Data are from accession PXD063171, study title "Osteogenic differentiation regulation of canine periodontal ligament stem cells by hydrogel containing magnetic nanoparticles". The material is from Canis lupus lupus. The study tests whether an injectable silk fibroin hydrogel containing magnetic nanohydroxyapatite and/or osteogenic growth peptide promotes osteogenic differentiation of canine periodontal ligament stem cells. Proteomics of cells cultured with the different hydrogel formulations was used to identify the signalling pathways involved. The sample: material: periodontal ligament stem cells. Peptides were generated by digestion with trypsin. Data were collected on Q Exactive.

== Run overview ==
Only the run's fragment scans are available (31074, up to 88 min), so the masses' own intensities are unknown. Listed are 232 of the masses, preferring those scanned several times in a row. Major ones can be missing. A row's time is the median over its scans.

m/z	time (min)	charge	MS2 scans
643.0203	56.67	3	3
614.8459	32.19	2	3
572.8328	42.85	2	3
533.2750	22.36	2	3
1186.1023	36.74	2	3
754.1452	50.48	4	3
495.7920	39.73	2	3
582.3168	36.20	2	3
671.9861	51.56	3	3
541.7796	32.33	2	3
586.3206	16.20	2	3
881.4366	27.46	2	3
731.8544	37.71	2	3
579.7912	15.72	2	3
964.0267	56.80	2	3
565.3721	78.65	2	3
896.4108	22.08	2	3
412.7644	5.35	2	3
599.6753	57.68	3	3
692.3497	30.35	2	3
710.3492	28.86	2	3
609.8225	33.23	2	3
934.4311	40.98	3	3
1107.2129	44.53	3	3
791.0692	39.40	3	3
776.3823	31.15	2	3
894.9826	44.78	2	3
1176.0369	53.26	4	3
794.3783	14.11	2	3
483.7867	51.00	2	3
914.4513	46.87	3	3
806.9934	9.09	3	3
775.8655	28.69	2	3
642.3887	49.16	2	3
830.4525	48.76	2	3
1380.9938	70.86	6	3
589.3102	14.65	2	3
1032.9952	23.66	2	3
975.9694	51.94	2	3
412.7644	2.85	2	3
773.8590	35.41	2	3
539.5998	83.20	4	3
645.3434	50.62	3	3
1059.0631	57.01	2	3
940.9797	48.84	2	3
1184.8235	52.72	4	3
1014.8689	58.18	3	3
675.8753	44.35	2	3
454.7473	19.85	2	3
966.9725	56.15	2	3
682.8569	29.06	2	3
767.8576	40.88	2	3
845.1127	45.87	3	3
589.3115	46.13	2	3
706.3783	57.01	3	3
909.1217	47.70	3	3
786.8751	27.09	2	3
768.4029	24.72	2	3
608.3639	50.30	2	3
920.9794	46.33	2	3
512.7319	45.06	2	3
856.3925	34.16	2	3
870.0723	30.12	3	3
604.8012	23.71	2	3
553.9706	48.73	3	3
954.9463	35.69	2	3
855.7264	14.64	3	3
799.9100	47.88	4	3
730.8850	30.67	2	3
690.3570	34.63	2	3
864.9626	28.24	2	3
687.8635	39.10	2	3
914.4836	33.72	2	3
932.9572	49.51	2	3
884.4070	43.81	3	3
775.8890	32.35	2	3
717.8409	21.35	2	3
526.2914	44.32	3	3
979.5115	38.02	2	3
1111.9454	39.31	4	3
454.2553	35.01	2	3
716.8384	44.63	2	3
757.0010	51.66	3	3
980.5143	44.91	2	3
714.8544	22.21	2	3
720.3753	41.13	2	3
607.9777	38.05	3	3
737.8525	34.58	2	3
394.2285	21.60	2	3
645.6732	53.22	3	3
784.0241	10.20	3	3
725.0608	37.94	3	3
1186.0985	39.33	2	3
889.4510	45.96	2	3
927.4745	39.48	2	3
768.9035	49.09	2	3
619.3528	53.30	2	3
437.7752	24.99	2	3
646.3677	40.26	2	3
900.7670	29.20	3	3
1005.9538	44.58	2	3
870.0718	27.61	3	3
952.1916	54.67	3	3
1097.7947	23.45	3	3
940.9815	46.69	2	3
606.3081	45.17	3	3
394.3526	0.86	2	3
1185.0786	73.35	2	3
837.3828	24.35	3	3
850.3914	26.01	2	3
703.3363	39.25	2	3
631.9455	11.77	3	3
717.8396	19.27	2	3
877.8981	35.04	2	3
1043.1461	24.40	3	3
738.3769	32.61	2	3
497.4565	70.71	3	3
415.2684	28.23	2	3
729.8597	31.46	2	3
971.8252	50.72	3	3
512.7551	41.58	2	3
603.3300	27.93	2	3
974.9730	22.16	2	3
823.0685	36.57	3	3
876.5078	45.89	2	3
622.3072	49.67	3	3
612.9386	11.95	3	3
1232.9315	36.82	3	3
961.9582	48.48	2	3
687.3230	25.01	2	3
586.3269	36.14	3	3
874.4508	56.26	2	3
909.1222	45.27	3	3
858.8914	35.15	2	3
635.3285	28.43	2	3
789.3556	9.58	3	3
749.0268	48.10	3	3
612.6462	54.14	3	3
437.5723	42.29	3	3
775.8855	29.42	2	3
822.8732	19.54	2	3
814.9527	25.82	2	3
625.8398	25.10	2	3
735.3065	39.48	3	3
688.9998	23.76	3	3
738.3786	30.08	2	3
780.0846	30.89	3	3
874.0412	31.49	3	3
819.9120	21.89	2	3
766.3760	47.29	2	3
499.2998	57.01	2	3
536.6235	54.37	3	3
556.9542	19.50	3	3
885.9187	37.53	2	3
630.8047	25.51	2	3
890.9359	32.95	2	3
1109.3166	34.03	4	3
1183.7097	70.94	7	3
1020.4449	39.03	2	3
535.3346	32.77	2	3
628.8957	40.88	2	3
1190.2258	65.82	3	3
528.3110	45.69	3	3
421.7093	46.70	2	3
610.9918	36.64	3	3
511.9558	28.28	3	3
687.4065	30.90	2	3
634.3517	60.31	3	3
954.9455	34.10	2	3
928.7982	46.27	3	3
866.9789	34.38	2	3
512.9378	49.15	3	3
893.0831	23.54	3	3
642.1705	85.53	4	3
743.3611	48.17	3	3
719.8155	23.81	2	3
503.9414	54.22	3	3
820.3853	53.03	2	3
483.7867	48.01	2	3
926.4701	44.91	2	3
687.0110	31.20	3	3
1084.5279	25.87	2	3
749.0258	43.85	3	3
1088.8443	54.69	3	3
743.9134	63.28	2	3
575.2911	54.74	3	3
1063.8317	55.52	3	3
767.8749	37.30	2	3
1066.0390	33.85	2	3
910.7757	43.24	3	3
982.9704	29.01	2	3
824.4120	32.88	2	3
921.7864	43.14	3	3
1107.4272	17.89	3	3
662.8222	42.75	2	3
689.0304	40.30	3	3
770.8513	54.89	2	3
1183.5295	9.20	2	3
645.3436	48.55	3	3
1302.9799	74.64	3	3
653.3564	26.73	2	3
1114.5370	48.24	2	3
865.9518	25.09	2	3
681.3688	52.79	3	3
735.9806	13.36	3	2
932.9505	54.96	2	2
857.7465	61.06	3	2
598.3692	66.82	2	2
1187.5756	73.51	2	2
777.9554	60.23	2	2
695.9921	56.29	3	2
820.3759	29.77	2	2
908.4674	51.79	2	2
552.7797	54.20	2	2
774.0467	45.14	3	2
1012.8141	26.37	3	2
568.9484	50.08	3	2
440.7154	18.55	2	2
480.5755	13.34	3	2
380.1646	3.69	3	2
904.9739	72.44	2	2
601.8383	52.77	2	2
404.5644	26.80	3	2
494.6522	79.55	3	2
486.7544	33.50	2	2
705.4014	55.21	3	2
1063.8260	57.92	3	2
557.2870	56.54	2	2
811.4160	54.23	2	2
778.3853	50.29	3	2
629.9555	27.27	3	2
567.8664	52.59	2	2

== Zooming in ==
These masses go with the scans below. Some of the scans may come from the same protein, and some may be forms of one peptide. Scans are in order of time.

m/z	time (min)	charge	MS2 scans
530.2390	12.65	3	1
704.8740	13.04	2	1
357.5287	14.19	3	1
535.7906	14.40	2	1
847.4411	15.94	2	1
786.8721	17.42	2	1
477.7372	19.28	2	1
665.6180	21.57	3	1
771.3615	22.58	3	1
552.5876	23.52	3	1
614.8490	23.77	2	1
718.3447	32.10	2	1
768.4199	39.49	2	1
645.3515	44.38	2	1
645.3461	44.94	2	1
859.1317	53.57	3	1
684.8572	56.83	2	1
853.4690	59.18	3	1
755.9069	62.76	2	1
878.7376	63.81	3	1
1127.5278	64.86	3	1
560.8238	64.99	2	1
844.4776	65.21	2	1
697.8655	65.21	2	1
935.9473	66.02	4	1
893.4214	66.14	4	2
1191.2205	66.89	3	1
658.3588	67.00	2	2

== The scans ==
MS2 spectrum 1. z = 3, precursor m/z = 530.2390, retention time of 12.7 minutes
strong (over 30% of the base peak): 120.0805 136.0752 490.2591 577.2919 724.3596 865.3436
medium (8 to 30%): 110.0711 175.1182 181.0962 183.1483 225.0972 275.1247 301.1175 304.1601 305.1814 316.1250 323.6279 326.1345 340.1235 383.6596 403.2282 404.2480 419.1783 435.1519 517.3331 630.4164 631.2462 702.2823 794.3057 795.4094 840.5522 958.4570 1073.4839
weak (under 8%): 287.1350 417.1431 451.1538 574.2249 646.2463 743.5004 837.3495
Peak identities: {"y1 +R": 175.12, "y2 +E": 304.16, "y3 +V": 403.23, "y4 +S": 490.26, "y5 +S": 577.29, "y6 +F": 724.36, "y8 +YA": 958.46, "y9 +D": 1073.48, "b5": 631.25, "b5^2": 316.13, "b6 +Y": 794.31, "b7 +A": 865.34, "y2-NH3": 287.14, "a7": 837.35, "int(SH)": 225.10, "int(SHD)": 340.12, "immonium H": 110.07, "immonium F": 120.08, "immonium Y": 136.08}
Peptide call: YQSHDYAFSSVER - confident, 99%

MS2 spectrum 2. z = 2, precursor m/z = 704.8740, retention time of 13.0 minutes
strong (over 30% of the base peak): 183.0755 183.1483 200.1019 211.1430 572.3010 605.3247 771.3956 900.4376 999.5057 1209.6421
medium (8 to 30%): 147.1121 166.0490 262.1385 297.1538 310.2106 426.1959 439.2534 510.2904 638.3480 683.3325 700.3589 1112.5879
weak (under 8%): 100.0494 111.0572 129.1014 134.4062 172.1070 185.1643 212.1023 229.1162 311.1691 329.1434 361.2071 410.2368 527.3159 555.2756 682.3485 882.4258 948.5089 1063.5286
Peak identities: {"y1 +K": 147.11, "y2 +D": 262.14, "y3 +V": 361.21, "y5 +PN": 572.30, "y6 +Q": 700.36, "y7 +A": 771.40, "y8 +E": 900.44, "y9 +V": 999.51, "y10 +L": 1112.59, "y11 +P": 1209.64, "y11^2": 605.32, "b2 +AQ": 200.10, "b3 +P": 297.15, "b4 +L": 410.24, "b6 +VE": 638.35, "y1-H2O": 129.10, "y5-NH3": 555.28, "y6-H2O": 682.35, "y6-NH3": 683.33, "y8-H2O": 882.43, "b2-NH3": 183.08, "a2": 172.11, "int(PL-CO)": 183.15, "int(PL)": 211.14, "int(PN)": 212.10, "int(VE)": 229.12, "int(PLV)": 310.21, "int(PNV)": 311.17, "int(EAQ)": 329.14, "int(EAQP)": 426.20, "int(PLVE)": 439.25, "int(PLVEA)": 510.29}
Peptide call: AQPLVEAQPNVDK - confident, 99%

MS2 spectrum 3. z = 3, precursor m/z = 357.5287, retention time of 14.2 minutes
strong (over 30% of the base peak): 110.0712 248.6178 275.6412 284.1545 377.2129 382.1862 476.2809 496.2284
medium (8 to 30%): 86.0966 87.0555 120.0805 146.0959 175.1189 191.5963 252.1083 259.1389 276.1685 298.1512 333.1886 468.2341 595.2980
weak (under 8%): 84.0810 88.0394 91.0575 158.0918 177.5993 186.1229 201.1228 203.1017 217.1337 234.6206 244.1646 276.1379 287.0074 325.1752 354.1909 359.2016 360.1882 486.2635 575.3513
Peak identities: {"y1 +R": 175.12, "y2 +T": 276.17, "y3 +T": 377.21, "y4 +V": 476.28, "y5 +V": 575.35, "b3 +[+26.0157]-FAH": 382.19, "b3^2": 191.60, "b4 +N": 496.23, "b4^2": 248.62, "b5 +V": 595.30, "b5^2": 298.15, "y1-NH3": 158.09, "y2-NH3": 259.14, "y3-H2O": 359.20, "y3-NH3": 360.19, "a1": 146.10, "a2": 217.13, "a3": 354.19, "a4": 468.23, "int(VT)": 201.12, "int(TT)": 203.10, "int(HN)": 252.11, "immonium N": 87.06, "immonium H": 110.07, "immonium F": 120.08}
Peptide call: [+26.0157]-FAHNVVTTR - probable, 85%

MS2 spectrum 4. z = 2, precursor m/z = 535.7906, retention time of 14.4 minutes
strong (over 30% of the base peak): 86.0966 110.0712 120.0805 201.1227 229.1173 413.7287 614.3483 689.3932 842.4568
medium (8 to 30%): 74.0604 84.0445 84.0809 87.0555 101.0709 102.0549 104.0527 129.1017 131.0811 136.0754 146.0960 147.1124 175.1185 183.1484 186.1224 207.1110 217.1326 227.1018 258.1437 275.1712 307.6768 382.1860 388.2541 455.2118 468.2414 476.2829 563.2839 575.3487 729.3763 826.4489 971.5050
Same neutral mass as scan 3, in a different charge state and at about the same time. Recurring here: scan 3's b3, y1, y4 and y5.
Peak identities: {"y1 +R": 175.12, "y4 +VTT": 476.28, "y5 +V": 575.35, "y6 +N": 689.39, "y7 +H": 826.45, "y7^2": 413.73, "b3 +[+26.0157]-FAH": 382.19, "a1": 146.10, "a2": 217.13, "immonium T": 74.06, "immonium N": 87.06, "immonium H": 110.07, "immonium F": 120.08}
Peptide call: [+26.0157]-FAHNVVTTR - likely, 70%

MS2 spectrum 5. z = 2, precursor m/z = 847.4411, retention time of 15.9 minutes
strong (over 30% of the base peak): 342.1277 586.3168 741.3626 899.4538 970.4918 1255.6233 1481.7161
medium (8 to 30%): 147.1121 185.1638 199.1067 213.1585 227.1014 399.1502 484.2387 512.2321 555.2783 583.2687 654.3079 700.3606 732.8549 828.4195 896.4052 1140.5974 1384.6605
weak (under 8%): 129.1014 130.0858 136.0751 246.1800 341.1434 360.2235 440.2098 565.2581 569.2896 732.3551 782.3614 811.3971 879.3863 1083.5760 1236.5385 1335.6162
Peak identities: {"y1 +K": 147.11, "y2 +V": 246.18, "y3 +N": 360.22, "y5 +PE": 586.32, "y6 +N": 700.36, "y7 +Q": 828.42, "y8 +A": 899.45, "y9 +A": 970.49, "y10 +L": 1083.58, "y11 +G": 1140.60, "y12 +D": 1255.62, "y13 +E": 1384.66, "y14 +P": 1481.72, "y14^2": 741.36, "b2 +VI": 213.16, "y1-H2O": 129.10, "y1-NH3": 130.09, "y5-NH3": 569.29, "y7-NH3": 811.40, "y14-H2O^2": 732.36, "y14-NH3^2": 732.85, "a2": 185.16, "int(PE-CO)": 199.11, "int(PE)": 227.10, "int(NPE)": 341.14, "int(PED)": 342.13, "int(PEDG)": 399.15, "int(PENV)": 440.21, "int(PEDGL)": 512.23, "int(PEDGLA)": 583.27}
Peptide call: VIPEDGLAAQNPENVK - confident, 99%

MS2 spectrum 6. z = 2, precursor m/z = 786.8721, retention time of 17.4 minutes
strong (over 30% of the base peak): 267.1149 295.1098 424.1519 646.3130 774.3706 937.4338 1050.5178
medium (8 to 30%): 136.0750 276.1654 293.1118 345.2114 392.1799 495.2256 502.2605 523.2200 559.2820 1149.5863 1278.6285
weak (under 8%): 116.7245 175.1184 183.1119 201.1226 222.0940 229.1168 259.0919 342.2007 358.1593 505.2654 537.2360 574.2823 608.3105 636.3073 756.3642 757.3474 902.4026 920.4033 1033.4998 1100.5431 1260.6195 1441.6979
Peak identities: {"y1 +R": 175.12, "y2 +T": 276.17, "y4 +PE": 502.26, "y5 +G": 559.28, "y6 +S": 646.31, "y7 +Q": 774.37, "y8 +Y": 937.43, "y9 +I": 1050.52, "y10 +V": 1149.59, "y11 +E": 1278.63, "y12 +Y": 1441.70, "b2 +MY": 295.11, "b3 +E": 424.15, "b4 +V": 523.22, "b5 +I": 636.31, "y7-H2O": 756.36, "y7-NH3": 757.35, "y8-NH3": 920.40, "y9-NH3": 1033.50, "y11-H2O": 1260.62, "a2": 267.11, "a4": 495.23, "a5": 608.31, "int(EV-CO)": 201.12, "int(EV)": 229.12, "int(YE)": 293.11, "int(EVI)": 342.20, "int(YEV)": 392.18, "int(YEVI)": 505.27, "immonium Y": 136.08}
Peptide call: MYEVIYQSGPETR - confident, 99%

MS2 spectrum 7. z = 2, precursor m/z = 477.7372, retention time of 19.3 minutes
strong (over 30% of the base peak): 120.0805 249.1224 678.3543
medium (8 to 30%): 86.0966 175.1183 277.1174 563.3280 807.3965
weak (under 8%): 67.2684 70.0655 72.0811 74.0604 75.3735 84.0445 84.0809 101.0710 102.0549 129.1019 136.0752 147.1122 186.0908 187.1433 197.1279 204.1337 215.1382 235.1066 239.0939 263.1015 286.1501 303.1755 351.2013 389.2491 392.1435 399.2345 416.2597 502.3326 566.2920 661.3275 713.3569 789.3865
Peak identities: {"y1 +R": 175.12, "y2 +Q": 303.18, "y3 +L": 416.26, "y4 +F": 563.33, "y5 +D": 678.35, "y6 +E": 807.40, "b2 +FE": 277.12, "b3 +D": 392.14, "y2-NH3": 286.15, "y3-NH3": 399.23, "y5-NH3": 661.33, "y6-H2O": 789.39, "a2": 249.12, "int(DF-CO)": 235.11, "int(DF)": 263.10, "immonium E-H2O": 84.04, "immonium L/I": 86.10, "immonium Q": 101.07, "immonium E": 102.05, "immonium F": 120.08}
Peptide call: FEDFLQR - confident, 99%

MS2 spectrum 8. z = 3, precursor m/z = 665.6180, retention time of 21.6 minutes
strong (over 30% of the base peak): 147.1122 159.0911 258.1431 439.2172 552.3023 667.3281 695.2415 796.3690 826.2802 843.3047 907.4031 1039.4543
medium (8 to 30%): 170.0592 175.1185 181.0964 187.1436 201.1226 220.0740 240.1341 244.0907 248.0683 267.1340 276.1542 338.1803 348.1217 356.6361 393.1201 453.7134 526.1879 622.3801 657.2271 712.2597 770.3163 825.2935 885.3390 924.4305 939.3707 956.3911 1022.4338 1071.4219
Peak identities: {"y1 +K": 147.11, "y2 +E": 276.15, "y3 +Y": 439.22, "y4 +L": 552.30, "y5 +D": 667.33, "y6 +E": 796.37, "y7 +Q": 924.43, "y8 +D": 1039.45, "b6": 712.26, "b6^2": 356.64, "b7 +M": 843.30, "b8 +I": 956.39, "b9 +D": 1071.42, "y2-H2O": 258.14, "y7-NH3": 907.40, "y7-H2O^2": 453.71, "y8-NH3": 1022.43, "b6-NH3": 695.24, "b6-NH3^2": 348.12, "b7-H2O": 825.29, "b7-NH3": 826.28, "b8-NH3": 939.37, "int(DQ)": 244.09, "immonium W": 159.09}
Peptide call: WN[+0.9840]GHTDMIDQEDLYEK - probable, 95%

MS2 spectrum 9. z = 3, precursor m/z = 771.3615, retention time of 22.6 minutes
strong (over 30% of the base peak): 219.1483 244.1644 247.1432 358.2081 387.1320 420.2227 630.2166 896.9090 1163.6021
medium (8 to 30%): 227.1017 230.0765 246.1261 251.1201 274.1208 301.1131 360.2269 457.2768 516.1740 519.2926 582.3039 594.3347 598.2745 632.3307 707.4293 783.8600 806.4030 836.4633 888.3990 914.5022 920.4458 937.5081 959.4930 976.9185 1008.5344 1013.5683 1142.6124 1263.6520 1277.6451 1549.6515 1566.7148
Peak identities: {"y2 +PK": 244.16, "y3 +N": 358.21, "y4 +V": 457.28, "y5 +H": 594.33, "y7 +EL": 836.46, "y8 +T": 937.51, "y10 +PE": 1163.60, "y10^2": 582.30, "y11 +N": 1277.65, "y13 +C[+57.0215]E": 1566.71, "y13^2": 783.86, "y15^2 +PE": 896.91, "y16^2 +C[+57.0215]": 976.92, "b2 +FV": 247.14, "b3 +L": 360.23, "y15-NH3^2": 888.40, "a2": 219.15, "int(PE)": 227.10, "int(LC[+57.0215]-CO)": 246.13, "int(LC[+57.0215])": 274.12, "int(C[+57.0215]PE)": 387.13, "int(PEC[+57.0215]E)": 516.17, "int(PEC[+57.0215]EN)": 630.22}
Peptide call: FVLC[+57.0215]PEC[+57.0215]ENPETELHVNPK - confident, 99%

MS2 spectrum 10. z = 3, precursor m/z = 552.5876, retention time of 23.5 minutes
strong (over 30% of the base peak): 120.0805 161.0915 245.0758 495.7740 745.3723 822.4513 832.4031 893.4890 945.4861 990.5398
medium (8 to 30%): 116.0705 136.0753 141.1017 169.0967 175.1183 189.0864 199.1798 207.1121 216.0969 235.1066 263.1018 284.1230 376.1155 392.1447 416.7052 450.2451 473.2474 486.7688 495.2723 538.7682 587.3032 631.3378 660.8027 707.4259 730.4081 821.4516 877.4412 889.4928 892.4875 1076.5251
Peak identities: {"y1 +R": 175.12, "y3 +FQ": 450.25, "y4 +H": 587.30, "y6 +GT": 745.37, "y7 +S": 832.40, "y7^2": 416.71, "y8 +L": 945.49, "y8^2": 473.25, "y9 +M": 1076.53, "y9^2": 538.77, "y11^2 +DE": 660.80, "b2 +TS": 189.09, "a2": 161.09, "int(SF-CO)": 207.11, "int(SF)": 235.11, "int(DE)": 245.08, "int(FD)": 263.10, "int(DEM)": 376.12, "int(FDE)": 392.14, "immonium F": 120.08}
Peptide call: TSFDEMLSGTHFQR - confident, 99%

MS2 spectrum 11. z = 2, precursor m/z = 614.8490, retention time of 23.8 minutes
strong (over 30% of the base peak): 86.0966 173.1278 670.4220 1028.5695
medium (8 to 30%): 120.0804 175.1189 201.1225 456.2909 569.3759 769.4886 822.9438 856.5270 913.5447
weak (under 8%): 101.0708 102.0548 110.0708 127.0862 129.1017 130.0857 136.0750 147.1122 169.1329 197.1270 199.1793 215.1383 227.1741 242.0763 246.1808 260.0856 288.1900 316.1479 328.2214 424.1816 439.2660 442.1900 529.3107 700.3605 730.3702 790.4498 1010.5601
Peak identities: {"y1 +R": 175.12, "y4 +PLA": 456.29, "y5 +L": 569.38, "y6 +T": 670.42, "y7 +V": 769.49, "y8 +S": 856.53, "y9 +G": 913.54, "y10 +D": 1028.57, "b2 +SI": 201.12, "b3 +D": 316.15, "y4-NH3": 439.27, "y10-H2O": 1010.56, "b5-H2O": 442.19, "a2": 173.13, "int(TL-H2O)": 197.13, "int(TL)": 215.14, "int(DGS-H2O)": 242.08, "int(DGS)": 260.09, "immonium L/I": 86.10}
Peptide call: SIDGSVTLPLAR - confident, 99%

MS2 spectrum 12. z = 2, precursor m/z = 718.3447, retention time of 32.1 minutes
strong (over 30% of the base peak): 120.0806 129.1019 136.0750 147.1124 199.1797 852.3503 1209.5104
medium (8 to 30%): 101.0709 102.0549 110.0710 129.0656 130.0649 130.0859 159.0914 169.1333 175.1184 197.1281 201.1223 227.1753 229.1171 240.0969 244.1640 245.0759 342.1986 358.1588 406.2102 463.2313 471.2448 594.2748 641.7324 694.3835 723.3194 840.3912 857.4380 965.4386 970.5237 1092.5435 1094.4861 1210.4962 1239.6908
Peak identities: {"y1 +K": 147.11, "y4 +GMA": 406.21, "y5 +G": 463.23, "y6 +M": 594.27, "y7 +E": 723.32, "y8 +E": 852.35, "y9 +I": 965.44, "y10 +E": 1094.49, "y11 +D": 1209.51, "b2 +LI": 227.18, "b3 +D": 342.20, "b4 +E": 471.24, "y1-H2O": 129.10, "y1-NH3": 130.09, "y2-NH3": 201.12, "a2": 199.18, "int(ID)": 229.12, "int(DE)": 245.08, "int(IDE)": 358.16, "immonium E": 102.05}
Peptide call: LIDEIEEMGGMAK - confident, 99%

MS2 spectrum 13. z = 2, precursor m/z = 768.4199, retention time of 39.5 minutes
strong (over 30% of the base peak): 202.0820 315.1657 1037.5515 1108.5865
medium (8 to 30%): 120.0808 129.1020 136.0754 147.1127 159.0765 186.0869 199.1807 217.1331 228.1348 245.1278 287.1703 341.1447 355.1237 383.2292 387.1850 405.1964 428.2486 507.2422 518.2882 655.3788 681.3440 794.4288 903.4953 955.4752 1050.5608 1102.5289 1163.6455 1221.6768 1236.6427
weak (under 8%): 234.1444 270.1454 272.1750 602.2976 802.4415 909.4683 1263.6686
Peak identities: {"y1 +K": 147.11, "y3 +EE": 405.20, "y5 +YI": 681.34, "y6 +L": 794.43, "y9 +GSV": 1037.55, "y10 +A": 1108.59, "y11 +I": 1221.68, "b2 +SN": 202.08, "b3 +L": 315.17, "b4 +I": 428.25, "y1-H2O": 129.10, "y3-H2O": 387.19, "a3": 287.17, "int(NL)": 228.13, "immonium Y": 136.08}
Peptide call: SNLIAGSVLYIEEK - confident, 99%

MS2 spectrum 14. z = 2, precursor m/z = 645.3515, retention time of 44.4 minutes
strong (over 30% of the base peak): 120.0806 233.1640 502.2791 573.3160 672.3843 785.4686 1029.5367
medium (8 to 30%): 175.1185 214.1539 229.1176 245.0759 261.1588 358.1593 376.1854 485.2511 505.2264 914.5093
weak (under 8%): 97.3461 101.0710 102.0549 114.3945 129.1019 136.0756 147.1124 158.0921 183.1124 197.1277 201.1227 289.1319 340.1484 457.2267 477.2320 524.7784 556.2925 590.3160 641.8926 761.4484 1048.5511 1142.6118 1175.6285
Peak identities: {"y1 +R": 175.12, "y4 +PVM": 502.28, "y5 +A": 573.32, "y6 +V": 672.38, "y7 +I": 785.47, "y8 +E": 914.51, "y9 +D": 1029.54, "y10 +L": 1142.61, "b2 +FL": 261.16, "b3 +D": 376.19, "b4 +E": 505.23, "y1-NH3": 158.09, "y2-NH3": 289.13, "y4-NH3": 485.25, "y5-NH3": 556.29, "a2": 233.16, "a4": 477.23, "int(PV)": 197.13, "int(LD-CO)": 201.12, "int(LD)": 229.12, "int(DE)": 245.08, "int(LDE-H2O)": 340.15, "int(LDE)": 358.16, "int(DEIV)": 457.23, "immonium E": 102.05, "immonium F": 120.08}
Peptide call: FLDEIVAPVMR - confident, 99%

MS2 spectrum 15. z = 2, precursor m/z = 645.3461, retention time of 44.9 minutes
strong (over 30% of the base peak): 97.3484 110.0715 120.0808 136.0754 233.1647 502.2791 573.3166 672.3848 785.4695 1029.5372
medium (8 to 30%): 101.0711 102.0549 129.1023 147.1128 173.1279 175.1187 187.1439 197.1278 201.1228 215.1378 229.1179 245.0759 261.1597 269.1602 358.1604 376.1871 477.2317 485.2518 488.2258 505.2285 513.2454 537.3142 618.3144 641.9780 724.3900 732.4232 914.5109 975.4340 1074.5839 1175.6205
Same precursor as scan 14. The peaks in common include scan 14's b4, y1, y4, y5, y6, y7, y8 and y9.
Peak identities: {"y1 +R": 175.12, "y4 +PVM": 502.28, "y5 +A": 573.32, "y6 +V": 672.38, "y7 +I": 785.47, "y8 +E": 914.51, "y9 +D": 1029.54, "b2 +FL": 261.16, "b3 +D": 376.19, "b4 +E": 505.23, "b5 +I": 618.31, "y4-NH3": 485.25, "a2": 233.16, "a4": 477.23, "int(PV)": 197.13, "int(LD-CO)": 201.12, "int(LD)": 229.12, "int(DE)": 245.08, "int(LDE)": 358.16, "immonium E": 102.05, "immonium F": 120.08}
Peptide call: FLDEIVAPVMR - probable, 90%

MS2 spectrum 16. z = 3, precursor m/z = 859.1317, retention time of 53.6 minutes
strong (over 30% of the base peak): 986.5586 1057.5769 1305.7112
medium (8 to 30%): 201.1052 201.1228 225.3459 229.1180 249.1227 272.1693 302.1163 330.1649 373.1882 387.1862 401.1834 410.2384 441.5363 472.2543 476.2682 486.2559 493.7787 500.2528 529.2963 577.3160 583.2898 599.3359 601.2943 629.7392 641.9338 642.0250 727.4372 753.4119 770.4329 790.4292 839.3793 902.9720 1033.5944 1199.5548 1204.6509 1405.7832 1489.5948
Peak identities: {"y4": 476.27, "y5 +T": 577.32, "y7 +NV": 790.43, "y9 +PV": 986.56, "y9^2": 493.78, "y10 +A": 1057.58, "y10^2": 529.30, "y11 +F": 1204.65, "y12 +T": 1305.71, "y17^2": 902.97, "b2 +VE": 229.12, "b3 +T": 330.16, "b4 +G": 387.19, "b5 +V": 486.26, "b7-NH3": 753.41, "a2": 201.12, "int(TF)": 249.12, "int(P[+15.9949]GM)": 302.12, "int(P[+15.9949]GMV)": 401.18, "int(PVNV)": 410.24, "int(P[+15.9949]GMVV)": 500.25}
Peptide call: VETGVRKP[+15.9949]GMVVTFAPVNVTTEVK isolated at M+1 - likely, 65%; or VETGVRKPGM[+15.9949]VVTFAPVNVTTEVK isolated at M+1 - unlikely, 25%
These differ only in where the modification sits.

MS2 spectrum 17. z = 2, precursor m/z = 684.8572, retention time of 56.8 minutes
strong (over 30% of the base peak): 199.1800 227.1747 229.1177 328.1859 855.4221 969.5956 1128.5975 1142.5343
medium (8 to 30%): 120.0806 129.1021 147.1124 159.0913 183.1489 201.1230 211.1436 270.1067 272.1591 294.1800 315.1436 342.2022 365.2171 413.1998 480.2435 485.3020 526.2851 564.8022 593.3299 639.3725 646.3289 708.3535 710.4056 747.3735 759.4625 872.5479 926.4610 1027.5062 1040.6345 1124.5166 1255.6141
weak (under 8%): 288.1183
Peak identities: {"y1 +K": 147.11, "y2 +F": 294.18, "y3 +A": 365.22, "y4 +D": 480.24, "y5 +L": 593.33, "y6 +D": 708.35, "y7 +F": 855.42, "y8 +A": 926.46, "y9 +T": 1027.51, "y10 +D": 1142.53, "y11 +L": 1255.61, "b2 +LL": 227.17, "b3 +D": 342.20, "y1-H2O": 129.10, "y10-H2O": 1124.52, "a2": 199.18, "int(DTA-H2O)": 270.11, "int(DTA)": 288.12, "immonium F": 120.08}
Peptide call: LLDTAFDLDAFK - confident, 99%
Probably mixed in: LDVAPISDIIAIK, charge 2, m/z 684.41; its peaks: b2 229.12, b3 328.19, y7 759.46, y8 872.55, y9 969.60, y10 1040.63

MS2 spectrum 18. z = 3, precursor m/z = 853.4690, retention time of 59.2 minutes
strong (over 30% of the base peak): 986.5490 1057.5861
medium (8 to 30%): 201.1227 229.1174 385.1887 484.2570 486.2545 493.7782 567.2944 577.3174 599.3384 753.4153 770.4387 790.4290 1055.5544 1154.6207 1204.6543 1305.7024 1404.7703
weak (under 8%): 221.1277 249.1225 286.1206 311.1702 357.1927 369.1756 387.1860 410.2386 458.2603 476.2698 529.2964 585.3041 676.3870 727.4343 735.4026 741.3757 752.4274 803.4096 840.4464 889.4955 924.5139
Peak identities: {"y4": 476.27, "y5 +T": 577.32, "y6 +V": 676.39, "y7 +N": 790.43, "y8 +V": 889.50, "y9 +P": 986.55, "y9^2": 493.78, "y10 +A": 1057.59, "y10^2": 529.30, "y11 +F": 1204.65, "y12 +T": 1305.70, "y13 +V": 1404.77, "y14^2 +V": 752.43, "b2 +VE": 229.12, "b4 +TG": 387.19, "b5 +V": 486.25, "b10": 1055.55, "y4-H2O": 458.26, "b4-H2O": 369.18, "a2": 201.12, "int(TF-CO)": 221.13, "int(TF)": 249.12, "int(PGM)": 286.12, "int(PVN)": 311.17, "int(PGMV)": 385.19, "int(PVNV)": 410.24, "int(PGMVV)": 484.26, "int(PGMVVT)": 585.30}
Peptide call: VETGVRKPGMVVTFAPVNVTTEVK - confident, 99%

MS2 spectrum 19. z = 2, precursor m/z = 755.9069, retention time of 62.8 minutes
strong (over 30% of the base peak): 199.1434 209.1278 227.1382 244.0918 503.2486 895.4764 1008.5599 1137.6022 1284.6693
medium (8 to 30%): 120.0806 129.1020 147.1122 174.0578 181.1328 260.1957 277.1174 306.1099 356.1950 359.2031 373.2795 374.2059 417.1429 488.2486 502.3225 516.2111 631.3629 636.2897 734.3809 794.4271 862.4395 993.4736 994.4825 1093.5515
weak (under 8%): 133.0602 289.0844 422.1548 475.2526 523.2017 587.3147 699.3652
Peak identities: {"y1 +K": 147.11, "y2 +L": 260.20, "y3 +L": 373.28, "y4 +E": 502.32, "y5 +E": 631.36, "y6 +Y": 794.43, "y7 +T": 895.48, "y8 +L": 1008.56, "y9 +E": 1137.60, "y10 +F": 1284.67, "b2 +[+26.0157]-VT": 227.14, "b3 +F": 374.21, "b4 +E": 503.25, "y1-H2O": 129.10, "b2-H2O": 209.13, "b3-H2O": 356.20, "b6-H2O": 699.37, "b7-H2O": 862.44, "a2": 199.14, "a4": 475.25, "int(FE)": 277.12, "int(YEE)": 422.15, "int(TYEE)": 523.20, "immonium F": 120.08}
Peptide call: [+26.0157]-VTFELTYEELLK - probable, 85%

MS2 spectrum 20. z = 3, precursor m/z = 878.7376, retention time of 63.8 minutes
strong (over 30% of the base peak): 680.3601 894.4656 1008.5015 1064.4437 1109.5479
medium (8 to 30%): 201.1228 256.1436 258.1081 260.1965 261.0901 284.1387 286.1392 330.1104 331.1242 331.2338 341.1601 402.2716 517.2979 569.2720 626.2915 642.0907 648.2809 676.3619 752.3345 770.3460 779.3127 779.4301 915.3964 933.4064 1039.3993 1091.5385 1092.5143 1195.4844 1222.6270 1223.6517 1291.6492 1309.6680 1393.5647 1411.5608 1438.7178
Peak identities: {"y2 +LK": 260.20, "y3 +A": 331.23, "y4 +A": 402.27, "y5 +D": 517.30, "y6 +Y": 680.36, "y7 +V": 779.43, "y8 +D": 894.47, "y9 +N": 1008.50, "y10 +T": 1109.55, "y11 +L": 1222.63, "y12 +S": 1309.67, "y13 +E": 1438.72, "b3 +VAD": 286.14, "b5 +PW": 569.27, "b6 +G": 626.29, "b8 +GS": 770.35, "b9 +Y": 933.41, "b10 +M": 1064.44, "b11 +M": 1195.48, "b13 +ES": 1411.56, "y10-H2O": 1091.54, "y10-NH3": 1092.51, "y12-H2O": 1291.65, "b8-H2O": 752.33, "b9-H2O": 915.40, "b13-H2O": 1393.56, "int(SL)": 201.12, "int(PW-CO)": 256.14, "int(DAA)": 258.11, "int(ME)": 261.09, "int(PW)": 284.14, "int(TND)": 331.12, "int(PWG)": 341.16, "int(PWGGSY)": 648.28}
Peptide call: VADPWGGSYMMESLTNDVYDAALK isolated at M+1 - confident, 99%

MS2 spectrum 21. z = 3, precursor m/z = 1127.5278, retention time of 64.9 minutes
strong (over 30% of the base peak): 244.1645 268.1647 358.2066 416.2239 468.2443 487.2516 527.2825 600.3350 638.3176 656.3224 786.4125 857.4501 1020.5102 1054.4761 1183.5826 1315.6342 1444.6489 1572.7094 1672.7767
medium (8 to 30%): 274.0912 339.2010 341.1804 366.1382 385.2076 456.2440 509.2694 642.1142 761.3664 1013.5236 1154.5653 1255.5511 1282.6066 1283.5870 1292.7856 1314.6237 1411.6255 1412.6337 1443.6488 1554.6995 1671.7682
Peak identities: {"y2 +PK": 244.16, "y3 +N": 358.21, "y4 +E": 487.25, "y5 +L": 600.34, "y6 +W": 786.41, "y7 +A": 857.45, "y8 +Y": 1020.51, "y9 +Y": 1183.58, "y10 +M": 1314.62, "y11 +E": 1443.65, "y12 +E": 1572.71, "y13 +V": 1671.77, "b4": 385.21, "b5 +A": 456.24, "b6 +A": 527.28, "b7 +E": 656.32, "b10 +PFL": 1013.52, "y3-NH3": 341.18, "y12-H2O": 1554.70, "b6-H2O": 509.27, "b7-H2O": 638.32, "int(PVA)": 268.16, "int(PVAA)": 339.20, "int(PVAAE)": 468.24, "y13 isotope": 1672.78}
Peptide call: TSPVAAEPFLSGTSSNYVEEMYYAWLENPK - confident, 99%

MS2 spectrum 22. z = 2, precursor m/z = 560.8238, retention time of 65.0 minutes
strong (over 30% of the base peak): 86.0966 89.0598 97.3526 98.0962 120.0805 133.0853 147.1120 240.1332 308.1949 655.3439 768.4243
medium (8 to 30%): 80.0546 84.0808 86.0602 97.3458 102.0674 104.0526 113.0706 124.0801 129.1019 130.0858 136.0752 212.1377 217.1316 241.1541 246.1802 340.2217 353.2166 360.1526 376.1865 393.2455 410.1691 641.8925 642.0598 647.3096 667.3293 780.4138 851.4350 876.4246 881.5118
Peak identities: {"y1 +K": 147.11, "y2 +V": 246.18, "y3 +F": 393.25, "y5 +FD": 655.34, "y6 +L": 768.42, "y7 +I": 881.51, "b2 +[+26.0157]-VN": 240.13, "b3 +I": 353.22, "y1-H2O": 129.10, "y1-NH3": 130.09, "a1": 98.10, "a2": 212.14, "int(LFD)": 376.19, "int(FDF)": 410.17, "immonium K-NH3": 84.08, "immonium L/I": 86.10, "immonium F": 120.08}
Peptide call: [+26.0157]-VNILFDFVK - probable, 85%

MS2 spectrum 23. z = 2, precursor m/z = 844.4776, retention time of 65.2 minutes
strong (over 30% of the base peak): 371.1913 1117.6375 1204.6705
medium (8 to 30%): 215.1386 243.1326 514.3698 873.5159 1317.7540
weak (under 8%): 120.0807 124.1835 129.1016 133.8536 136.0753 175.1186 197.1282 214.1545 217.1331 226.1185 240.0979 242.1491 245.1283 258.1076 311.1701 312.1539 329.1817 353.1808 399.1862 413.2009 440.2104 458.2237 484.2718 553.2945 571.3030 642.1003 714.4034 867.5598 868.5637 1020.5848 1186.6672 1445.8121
Peak identities: {"y1 +R": 175.12, "y4 +LLL": 514.37, "y7 +PFD": 873.52, "y8 +F": 1020.58, "y9 +P": 1117.64, "y10 +S": 1204.67, "y11 +L": 1317.75, "y12 +Q": 1445.81, "b2 +IE": 243.13, "b3 +Q": 371.19, "b4 +L": 484.27, "b5 +S": 571.30, "y10-H2O": 1186.67, "y12-H2O^2": 714.40, "b3-H2O": 353.18, "b5-H2O": 553.29, "a2": 215.14, "int(QL-CO)": 214.15, "int(PF-CO)": 217.13, "int(EQ-H2O)": 240.10, "int(QL)": 242.15, "int(PF)": 245.13, "int(EQ)": 258.11, "int(QLS-H2O)": 311.17, "int(QLS)": 329.18, "int(EQLS)": 458.22, "immonium F": 120.08}
Peptide call: IEQLSPFPFDLLLR - confident, 99%

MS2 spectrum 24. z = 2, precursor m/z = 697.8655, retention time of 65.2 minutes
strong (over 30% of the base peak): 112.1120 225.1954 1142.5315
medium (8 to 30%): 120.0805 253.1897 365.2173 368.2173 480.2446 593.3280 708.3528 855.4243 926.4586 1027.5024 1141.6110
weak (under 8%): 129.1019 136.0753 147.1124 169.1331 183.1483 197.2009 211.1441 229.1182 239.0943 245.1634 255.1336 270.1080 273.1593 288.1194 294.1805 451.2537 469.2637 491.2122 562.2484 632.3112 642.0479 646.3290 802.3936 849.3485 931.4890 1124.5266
Relative to scan 17, the neutral mass is about 26.02 Da heavier. The peaks in common include that scan's y3, y4, y5, y6, y7, y8, y9 and y10. Shifted by that mass: that scan's b2 to 253.19, b3 to 368.22.
Peak identities: {"y1 +K": 147.11, "y2 +F": 294.18, "y3 +A": 365.22, "y4 +D": 480.24, "y5 +L": 593.33, "y6 +D": 708.35, "y7 +F": 855.42, "y8 +A": 926.46, "y9 +T": 1027.50, "y10 +D": 1142.53, "b2 +[+26.0157]-LL": 253.19, "b3 +D": 368.22, "b4 +T": 469.26, "b7 +AFD": 802.39, "y1-H2O": 129.10, "y10-H2O": 1124.53, "b4-H2O": 451.25, "a1": 112.11, "a2": 225.20, "int(LD)": 229.12, "int(DTA-H2O)": 270.11, "int(DTA)": 288.12, "int(FDLD)": 491.21, "immonium F": 120.08}
Peptide call: [+26.0157]-LLDTAFDLDAFK - likely, 70%

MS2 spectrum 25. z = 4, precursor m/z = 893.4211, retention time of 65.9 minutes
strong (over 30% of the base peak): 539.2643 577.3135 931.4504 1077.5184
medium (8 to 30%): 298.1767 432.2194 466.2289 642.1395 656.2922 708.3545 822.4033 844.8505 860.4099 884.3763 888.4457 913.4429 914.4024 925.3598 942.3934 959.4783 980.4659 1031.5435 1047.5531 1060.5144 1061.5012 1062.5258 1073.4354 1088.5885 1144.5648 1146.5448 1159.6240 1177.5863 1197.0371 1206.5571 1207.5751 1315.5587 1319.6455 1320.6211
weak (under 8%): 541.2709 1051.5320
Peak identities: {"y4": 577.31, "y5 +M": 708.35, "y6 +N": 822.40, "y8 +SA": 980.47, "y9 +P": 1077.52, "y9^2": 539.26, "y21^2": 1197.04, "b8": 860.41, "b9 +A": 931.45, "b11 +FV": 1177.59, "b9-H2O": 913.44, "b10-H2O": 1060.51, "b10-NH3": 1061.50, "int(PIS)": 298.18}
Peptide call: IGYNPDTVAFVPISGWNGDNM[+15.9949]LDPSANMPWFK isolated at M+1 - likely, 70%; or IGYNPDTVAFVP[+15.9949]ISGWNGDNMLDPSANMPWFK isolated at M+1 - unlikely, 15%
These differ only in where the modification sits.

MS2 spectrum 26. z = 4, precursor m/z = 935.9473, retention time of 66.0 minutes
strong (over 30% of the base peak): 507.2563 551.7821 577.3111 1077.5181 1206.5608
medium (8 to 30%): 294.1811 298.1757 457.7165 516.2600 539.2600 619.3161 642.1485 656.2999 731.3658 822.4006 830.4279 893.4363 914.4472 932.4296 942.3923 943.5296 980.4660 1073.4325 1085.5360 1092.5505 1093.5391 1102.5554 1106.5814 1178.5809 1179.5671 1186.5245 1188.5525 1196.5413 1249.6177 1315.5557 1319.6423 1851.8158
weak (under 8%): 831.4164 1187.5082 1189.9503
Peak identities: {"y2 +FK": 294.18, "y4 +PW": 577.31, "y6 +NM": 822.40, "y7 +A": 893.44, "y8 +S": 980.47, "y9 +P": 1077.52, "y9^2": 539.26, "b5": 619.32, "b8 +PDT": 932.43, "b9^2 +V": 516.26, "b10 +A": 1102.56, "b10^2": 551.78, "b11 +F": 1249.62, "b8-H2O": 914.45, "b8-H2O^2": 457.72, "b9-H2O^2": 507.26, "b10-NH3": 1085.54, "int(PIS)": 298.18}
Peptide call: [+43.0058]-KIGYNPDTVAFVPISGWNGDNM[+15.9949]LDPSANMPWFK - unlikely, 15%; or [+43.0058]-KIGYNPDTVAFVP[+15.9949]ISGWNGDNMLDPSANMPWFK - unlikely, 10%; or K[+43.0058]IGYNPDTVAFVPISGWNGDNM[+15.9949]LDPSANMPWFK - unlikely, 10%
These differ only in where the modification sits.

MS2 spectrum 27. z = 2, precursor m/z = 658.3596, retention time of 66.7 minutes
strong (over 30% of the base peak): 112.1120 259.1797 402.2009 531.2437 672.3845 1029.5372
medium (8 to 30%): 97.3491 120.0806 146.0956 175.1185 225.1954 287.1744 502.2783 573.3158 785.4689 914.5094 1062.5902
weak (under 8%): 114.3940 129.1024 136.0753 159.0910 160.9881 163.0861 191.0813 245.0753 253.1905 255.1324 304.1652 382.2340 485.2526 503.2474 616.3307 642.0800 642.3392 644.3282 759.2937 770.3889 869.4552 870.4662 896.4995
Against scan 14, the neutral mass is about 26.02 Da heavier. Shared peaks include scan 14's y1, y4, y5, y6, y7, y8 and y9. Moved by the same mass: scan 14's b2 to 287.17, b3 to 402.20, b4 to 531.24.
Peak identities: {"y1 +R": 175.12, "y4 +PVM": 502.28, "y5 +A": 573.32, "y6 +V": 672.38, "y7 +I": 785.47, "y8 +E": 914.51, "y9 +D": 1029.54, "b2 +[+26.0157]-FL": 287.17, "b3 +D": 402.20, "b4 +E": 531.24, "b5 +I": 644.33, "y4-NH3": 485.25, "y8-H2O": 896.50, "a1": 146.10, "a2": 259.18, "a4": 503.25, "a5": 616.33, "int(DE)": 245.08, "immonium F": 120.08}
Peptide call: [+26.0157]-FLDEIVAPVMR - probable, 85%

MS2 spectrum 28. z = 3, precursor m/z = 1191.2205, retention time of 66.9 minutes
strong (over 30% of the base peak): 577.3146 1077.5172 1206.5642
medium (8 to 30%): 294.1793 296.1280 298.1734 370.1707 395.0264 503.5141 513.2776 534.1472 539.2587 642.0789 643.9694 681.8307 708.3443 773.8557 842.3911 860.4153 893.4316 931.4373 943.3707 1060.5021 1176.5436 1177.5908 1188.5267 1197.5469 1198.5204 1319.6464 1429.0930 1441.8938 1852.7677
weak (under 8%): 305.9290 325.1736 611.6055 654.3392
Peak identities: {"y2 +FK": 294.18, "y4 +PW": 577.31, "y5 +M": 708.34, "y7 +AN": 893.43, "y9 +PS": 1077.52, "y9^2": 539.26, "y21^2": 1197.55, "b8": 860.42, "b9 +A": 931.44, "b11 +FV": 1177.59, "y21-H2O^2": 1188.53, "b8-H2O": 842.39, "b10-H2O": 1060.50, "int(PIS)": 298.17, "int(PSAN)": 370.17}
Peptide call: IGYNPDTVAFVPISGWN[+0.9840]GDNM[+15.9949]LDPSANMPWFK isolated at M+1 - possible, 55%; or IGYNPDTVAFVPISGWNGDNM[+15.9949]LDPSANMPWFK isolated at M+2 - unlikely, 20%; or IGYNPDTVAFVPISGWNGDN[+0.9840]M[+15.9949]LDPSANMPWFK isolated at M+1 - unlikely, 10%
A deamidated peptide is hard to tell from a heavier isotope of the unmodified one.

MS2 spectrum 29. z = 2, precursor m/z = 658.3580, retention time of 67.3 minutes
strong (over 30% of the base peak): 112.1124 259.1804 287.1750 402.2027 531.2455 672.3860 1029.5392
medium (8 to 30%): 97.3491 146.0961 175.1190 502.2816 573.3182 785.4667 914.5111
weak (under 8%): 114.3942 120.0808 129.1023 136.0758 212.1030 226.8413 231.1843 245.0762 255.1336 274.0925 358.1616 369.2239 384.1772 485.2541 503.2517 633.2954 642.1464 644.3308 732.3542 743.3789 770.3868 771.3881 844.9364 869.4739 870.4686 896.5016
Same precursor as scan 27. Recurring here: that scan's b5, y1, y4, y5, y6, y7, y8 and y9.
Peak identities: {"y1 +R": 175.12, "y4 +PVM": 502.28, "y5 +A": 573.32, "y6 +V": 672.39, "y7 +I": 785.47, "y8 +E": 914.51, "y9 +D": 1029.54, "b2 +[+26.0157]-FL": 287.18, "b3 +D": 402.20, "b4 +E": 531.25, "b5 +I": 644.33, "y4-NH3": 485.25, "y8-H2O": 896.50, "a1": 146.10, "a2": 259.18, "a4": 503.25, "int(DE)": 245.08, "int(LDE)": 358.16, "immonium F": 120.08}
Peptide call: [+26.0157]-FLDEIVAPVMR - probable, 90%

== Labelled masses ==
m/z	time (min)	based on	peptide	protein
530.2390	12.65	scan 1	YQSHDYAFSSVER	PCYOX1
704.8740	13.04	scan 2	AQPLVEAQPNVDK	OGDH
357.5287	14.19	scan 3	[+26.0157]-FAHNVVTTR	ITIH3
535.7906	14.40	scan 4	[+26.0157]-FAHNVVTTR (uncertain)	ITIH3, if the peptide is right
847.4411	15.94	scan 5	VIPEDGLAAQNPENVK	OGDH
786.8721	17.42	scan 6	MYEVIYQSGPETR	PCYOX1
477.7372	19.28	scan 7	FEDFLQR	OGDH
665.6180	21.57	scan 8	WN[+0.9840]GHTDMIDQEDLYEK	PCYOX1
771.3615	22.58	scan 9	FVLC[+57.0215]PEC[+57.0215]ENPETELHVNPK	EIF5
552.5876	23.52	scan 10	TSFDEMLSGTHFQR	OGDH
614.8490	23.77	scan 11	SIDGSVTLPLAR	ATP13A1
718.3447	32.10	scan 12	LIDEIEEMGGMAK	MMUT
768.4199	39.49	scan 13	SNLIAGSVLYIEEK	PCYOX1
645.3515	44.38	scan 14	FLDEIVAPVMR	PCYOX1
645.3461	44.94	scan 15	FLDEIVAPVMR	PCYOX1
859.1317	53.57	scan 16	VETGVRKP[+15.9949]GMVVTFAPVNVTTEVK isolated at M+1 (site uncertain)	a variant or close relative of Elongation factor 1-alpha (A0A8C0SL89)
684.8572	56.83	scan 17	LLDTAFDLDAFK	OGDH
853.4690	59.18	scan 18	VETGVRKPGMVVTFAPVNVTTEVK	a variant or close relative of Elongation factor 1-alpha (A0A8C0SL89)
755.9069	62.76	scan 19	[+26.0157]-VTFELTYEELLK	ITIH3
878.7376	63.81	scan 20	VADPWGGSYMMESLTNDVYDAALK isolated at M+1	MMUT
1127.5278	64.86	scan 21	TSPVAAEPFLSGTSSNYVEEMYYAWLENPK	OGDH
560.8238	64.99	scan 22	[+26.0157]-VNILFDFVK	EIF5
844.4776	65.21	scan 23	IEQLSPFPFDLLLR	OGDH
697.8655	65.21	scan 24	[+26.0157]-LLDTAFDLDAFK (uncertain)	OGDH, if the peptide is right
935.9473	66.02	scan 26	[+43.0058]-KIGYNPDTVAFVPISGWNGDNM[+15.9949]LDPSANMPWFK (only a guess)	Elongation factor 1-alpha (A0A8C0SL89), if the peptide is right
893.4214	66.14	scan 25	IGYNPDTVAFVPISGWNGDNM[+15.9949]LDPSANMPWFK isolated at M+1 (site uncertain)	Elongation factor 1-alpha (A0A8C0SL89)
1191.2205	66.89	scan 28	IGYNPDTVAFVPISGWN[+0.9840]GDNM[+15.9949]LDPSANMPWFK isolated at M+1 (uncertain)	Elongation factor 1-alpha (A0A8C0SL89)
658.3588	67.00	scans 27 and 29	[+26.0157]-FLDEIVAPVMR	PCYOX1

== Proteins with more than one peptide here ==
- Scans 1, 6, 8, 13, 14, 15, 27 and 29: 5 peptides of Prenylcysteine oxidase 1 (PCYOX1, A0A8C0QQV5). These scans cover residues 169-181, 212-222, 267-280, 292-304 and 485-500 of its 505 residues.
- Scans 2, 5, 7, 10, 17, 21 and 23: 7 peptides of 2-oxoglutarate dehydrogenase complex component E1 (OGDH, A0A8C0TID3). These scans cover residues 41-70, 110-122, 279-285, 885-914, 945-958 and 1024-1035 of its 1038 residues. Scan 24 may belong here too.
- Scans 3 and 19: 2 peptides of Inter-alpha-trypsin inhibitor heavy chain H3 (ITIH3, A0A8P0SJ97). These scans cover residues 58-66 and 150-161 of its 891 residues. Scan 4 may belong here too.
- Scans 9 and 22: 2 peptides of Eukaryotic translation initiation factor 5 (EIF5, A0A8C0S8W5). These scans cover residues 96-114 and 239-247 of its 433 residues.
- Scans 12 and 20: 2 peptides of Methylmalonyl-CoA mutase, mitochondrial (MMUT, A0A8C0MC30). These scans cover residues 421-457 of its 750 residues.
- Scans 16, 18, 25 and 28: 2 peptides of Elongation factor 1-alpha (A0A8C0SL89) or of its close relatives. Scan 26 may belong here too.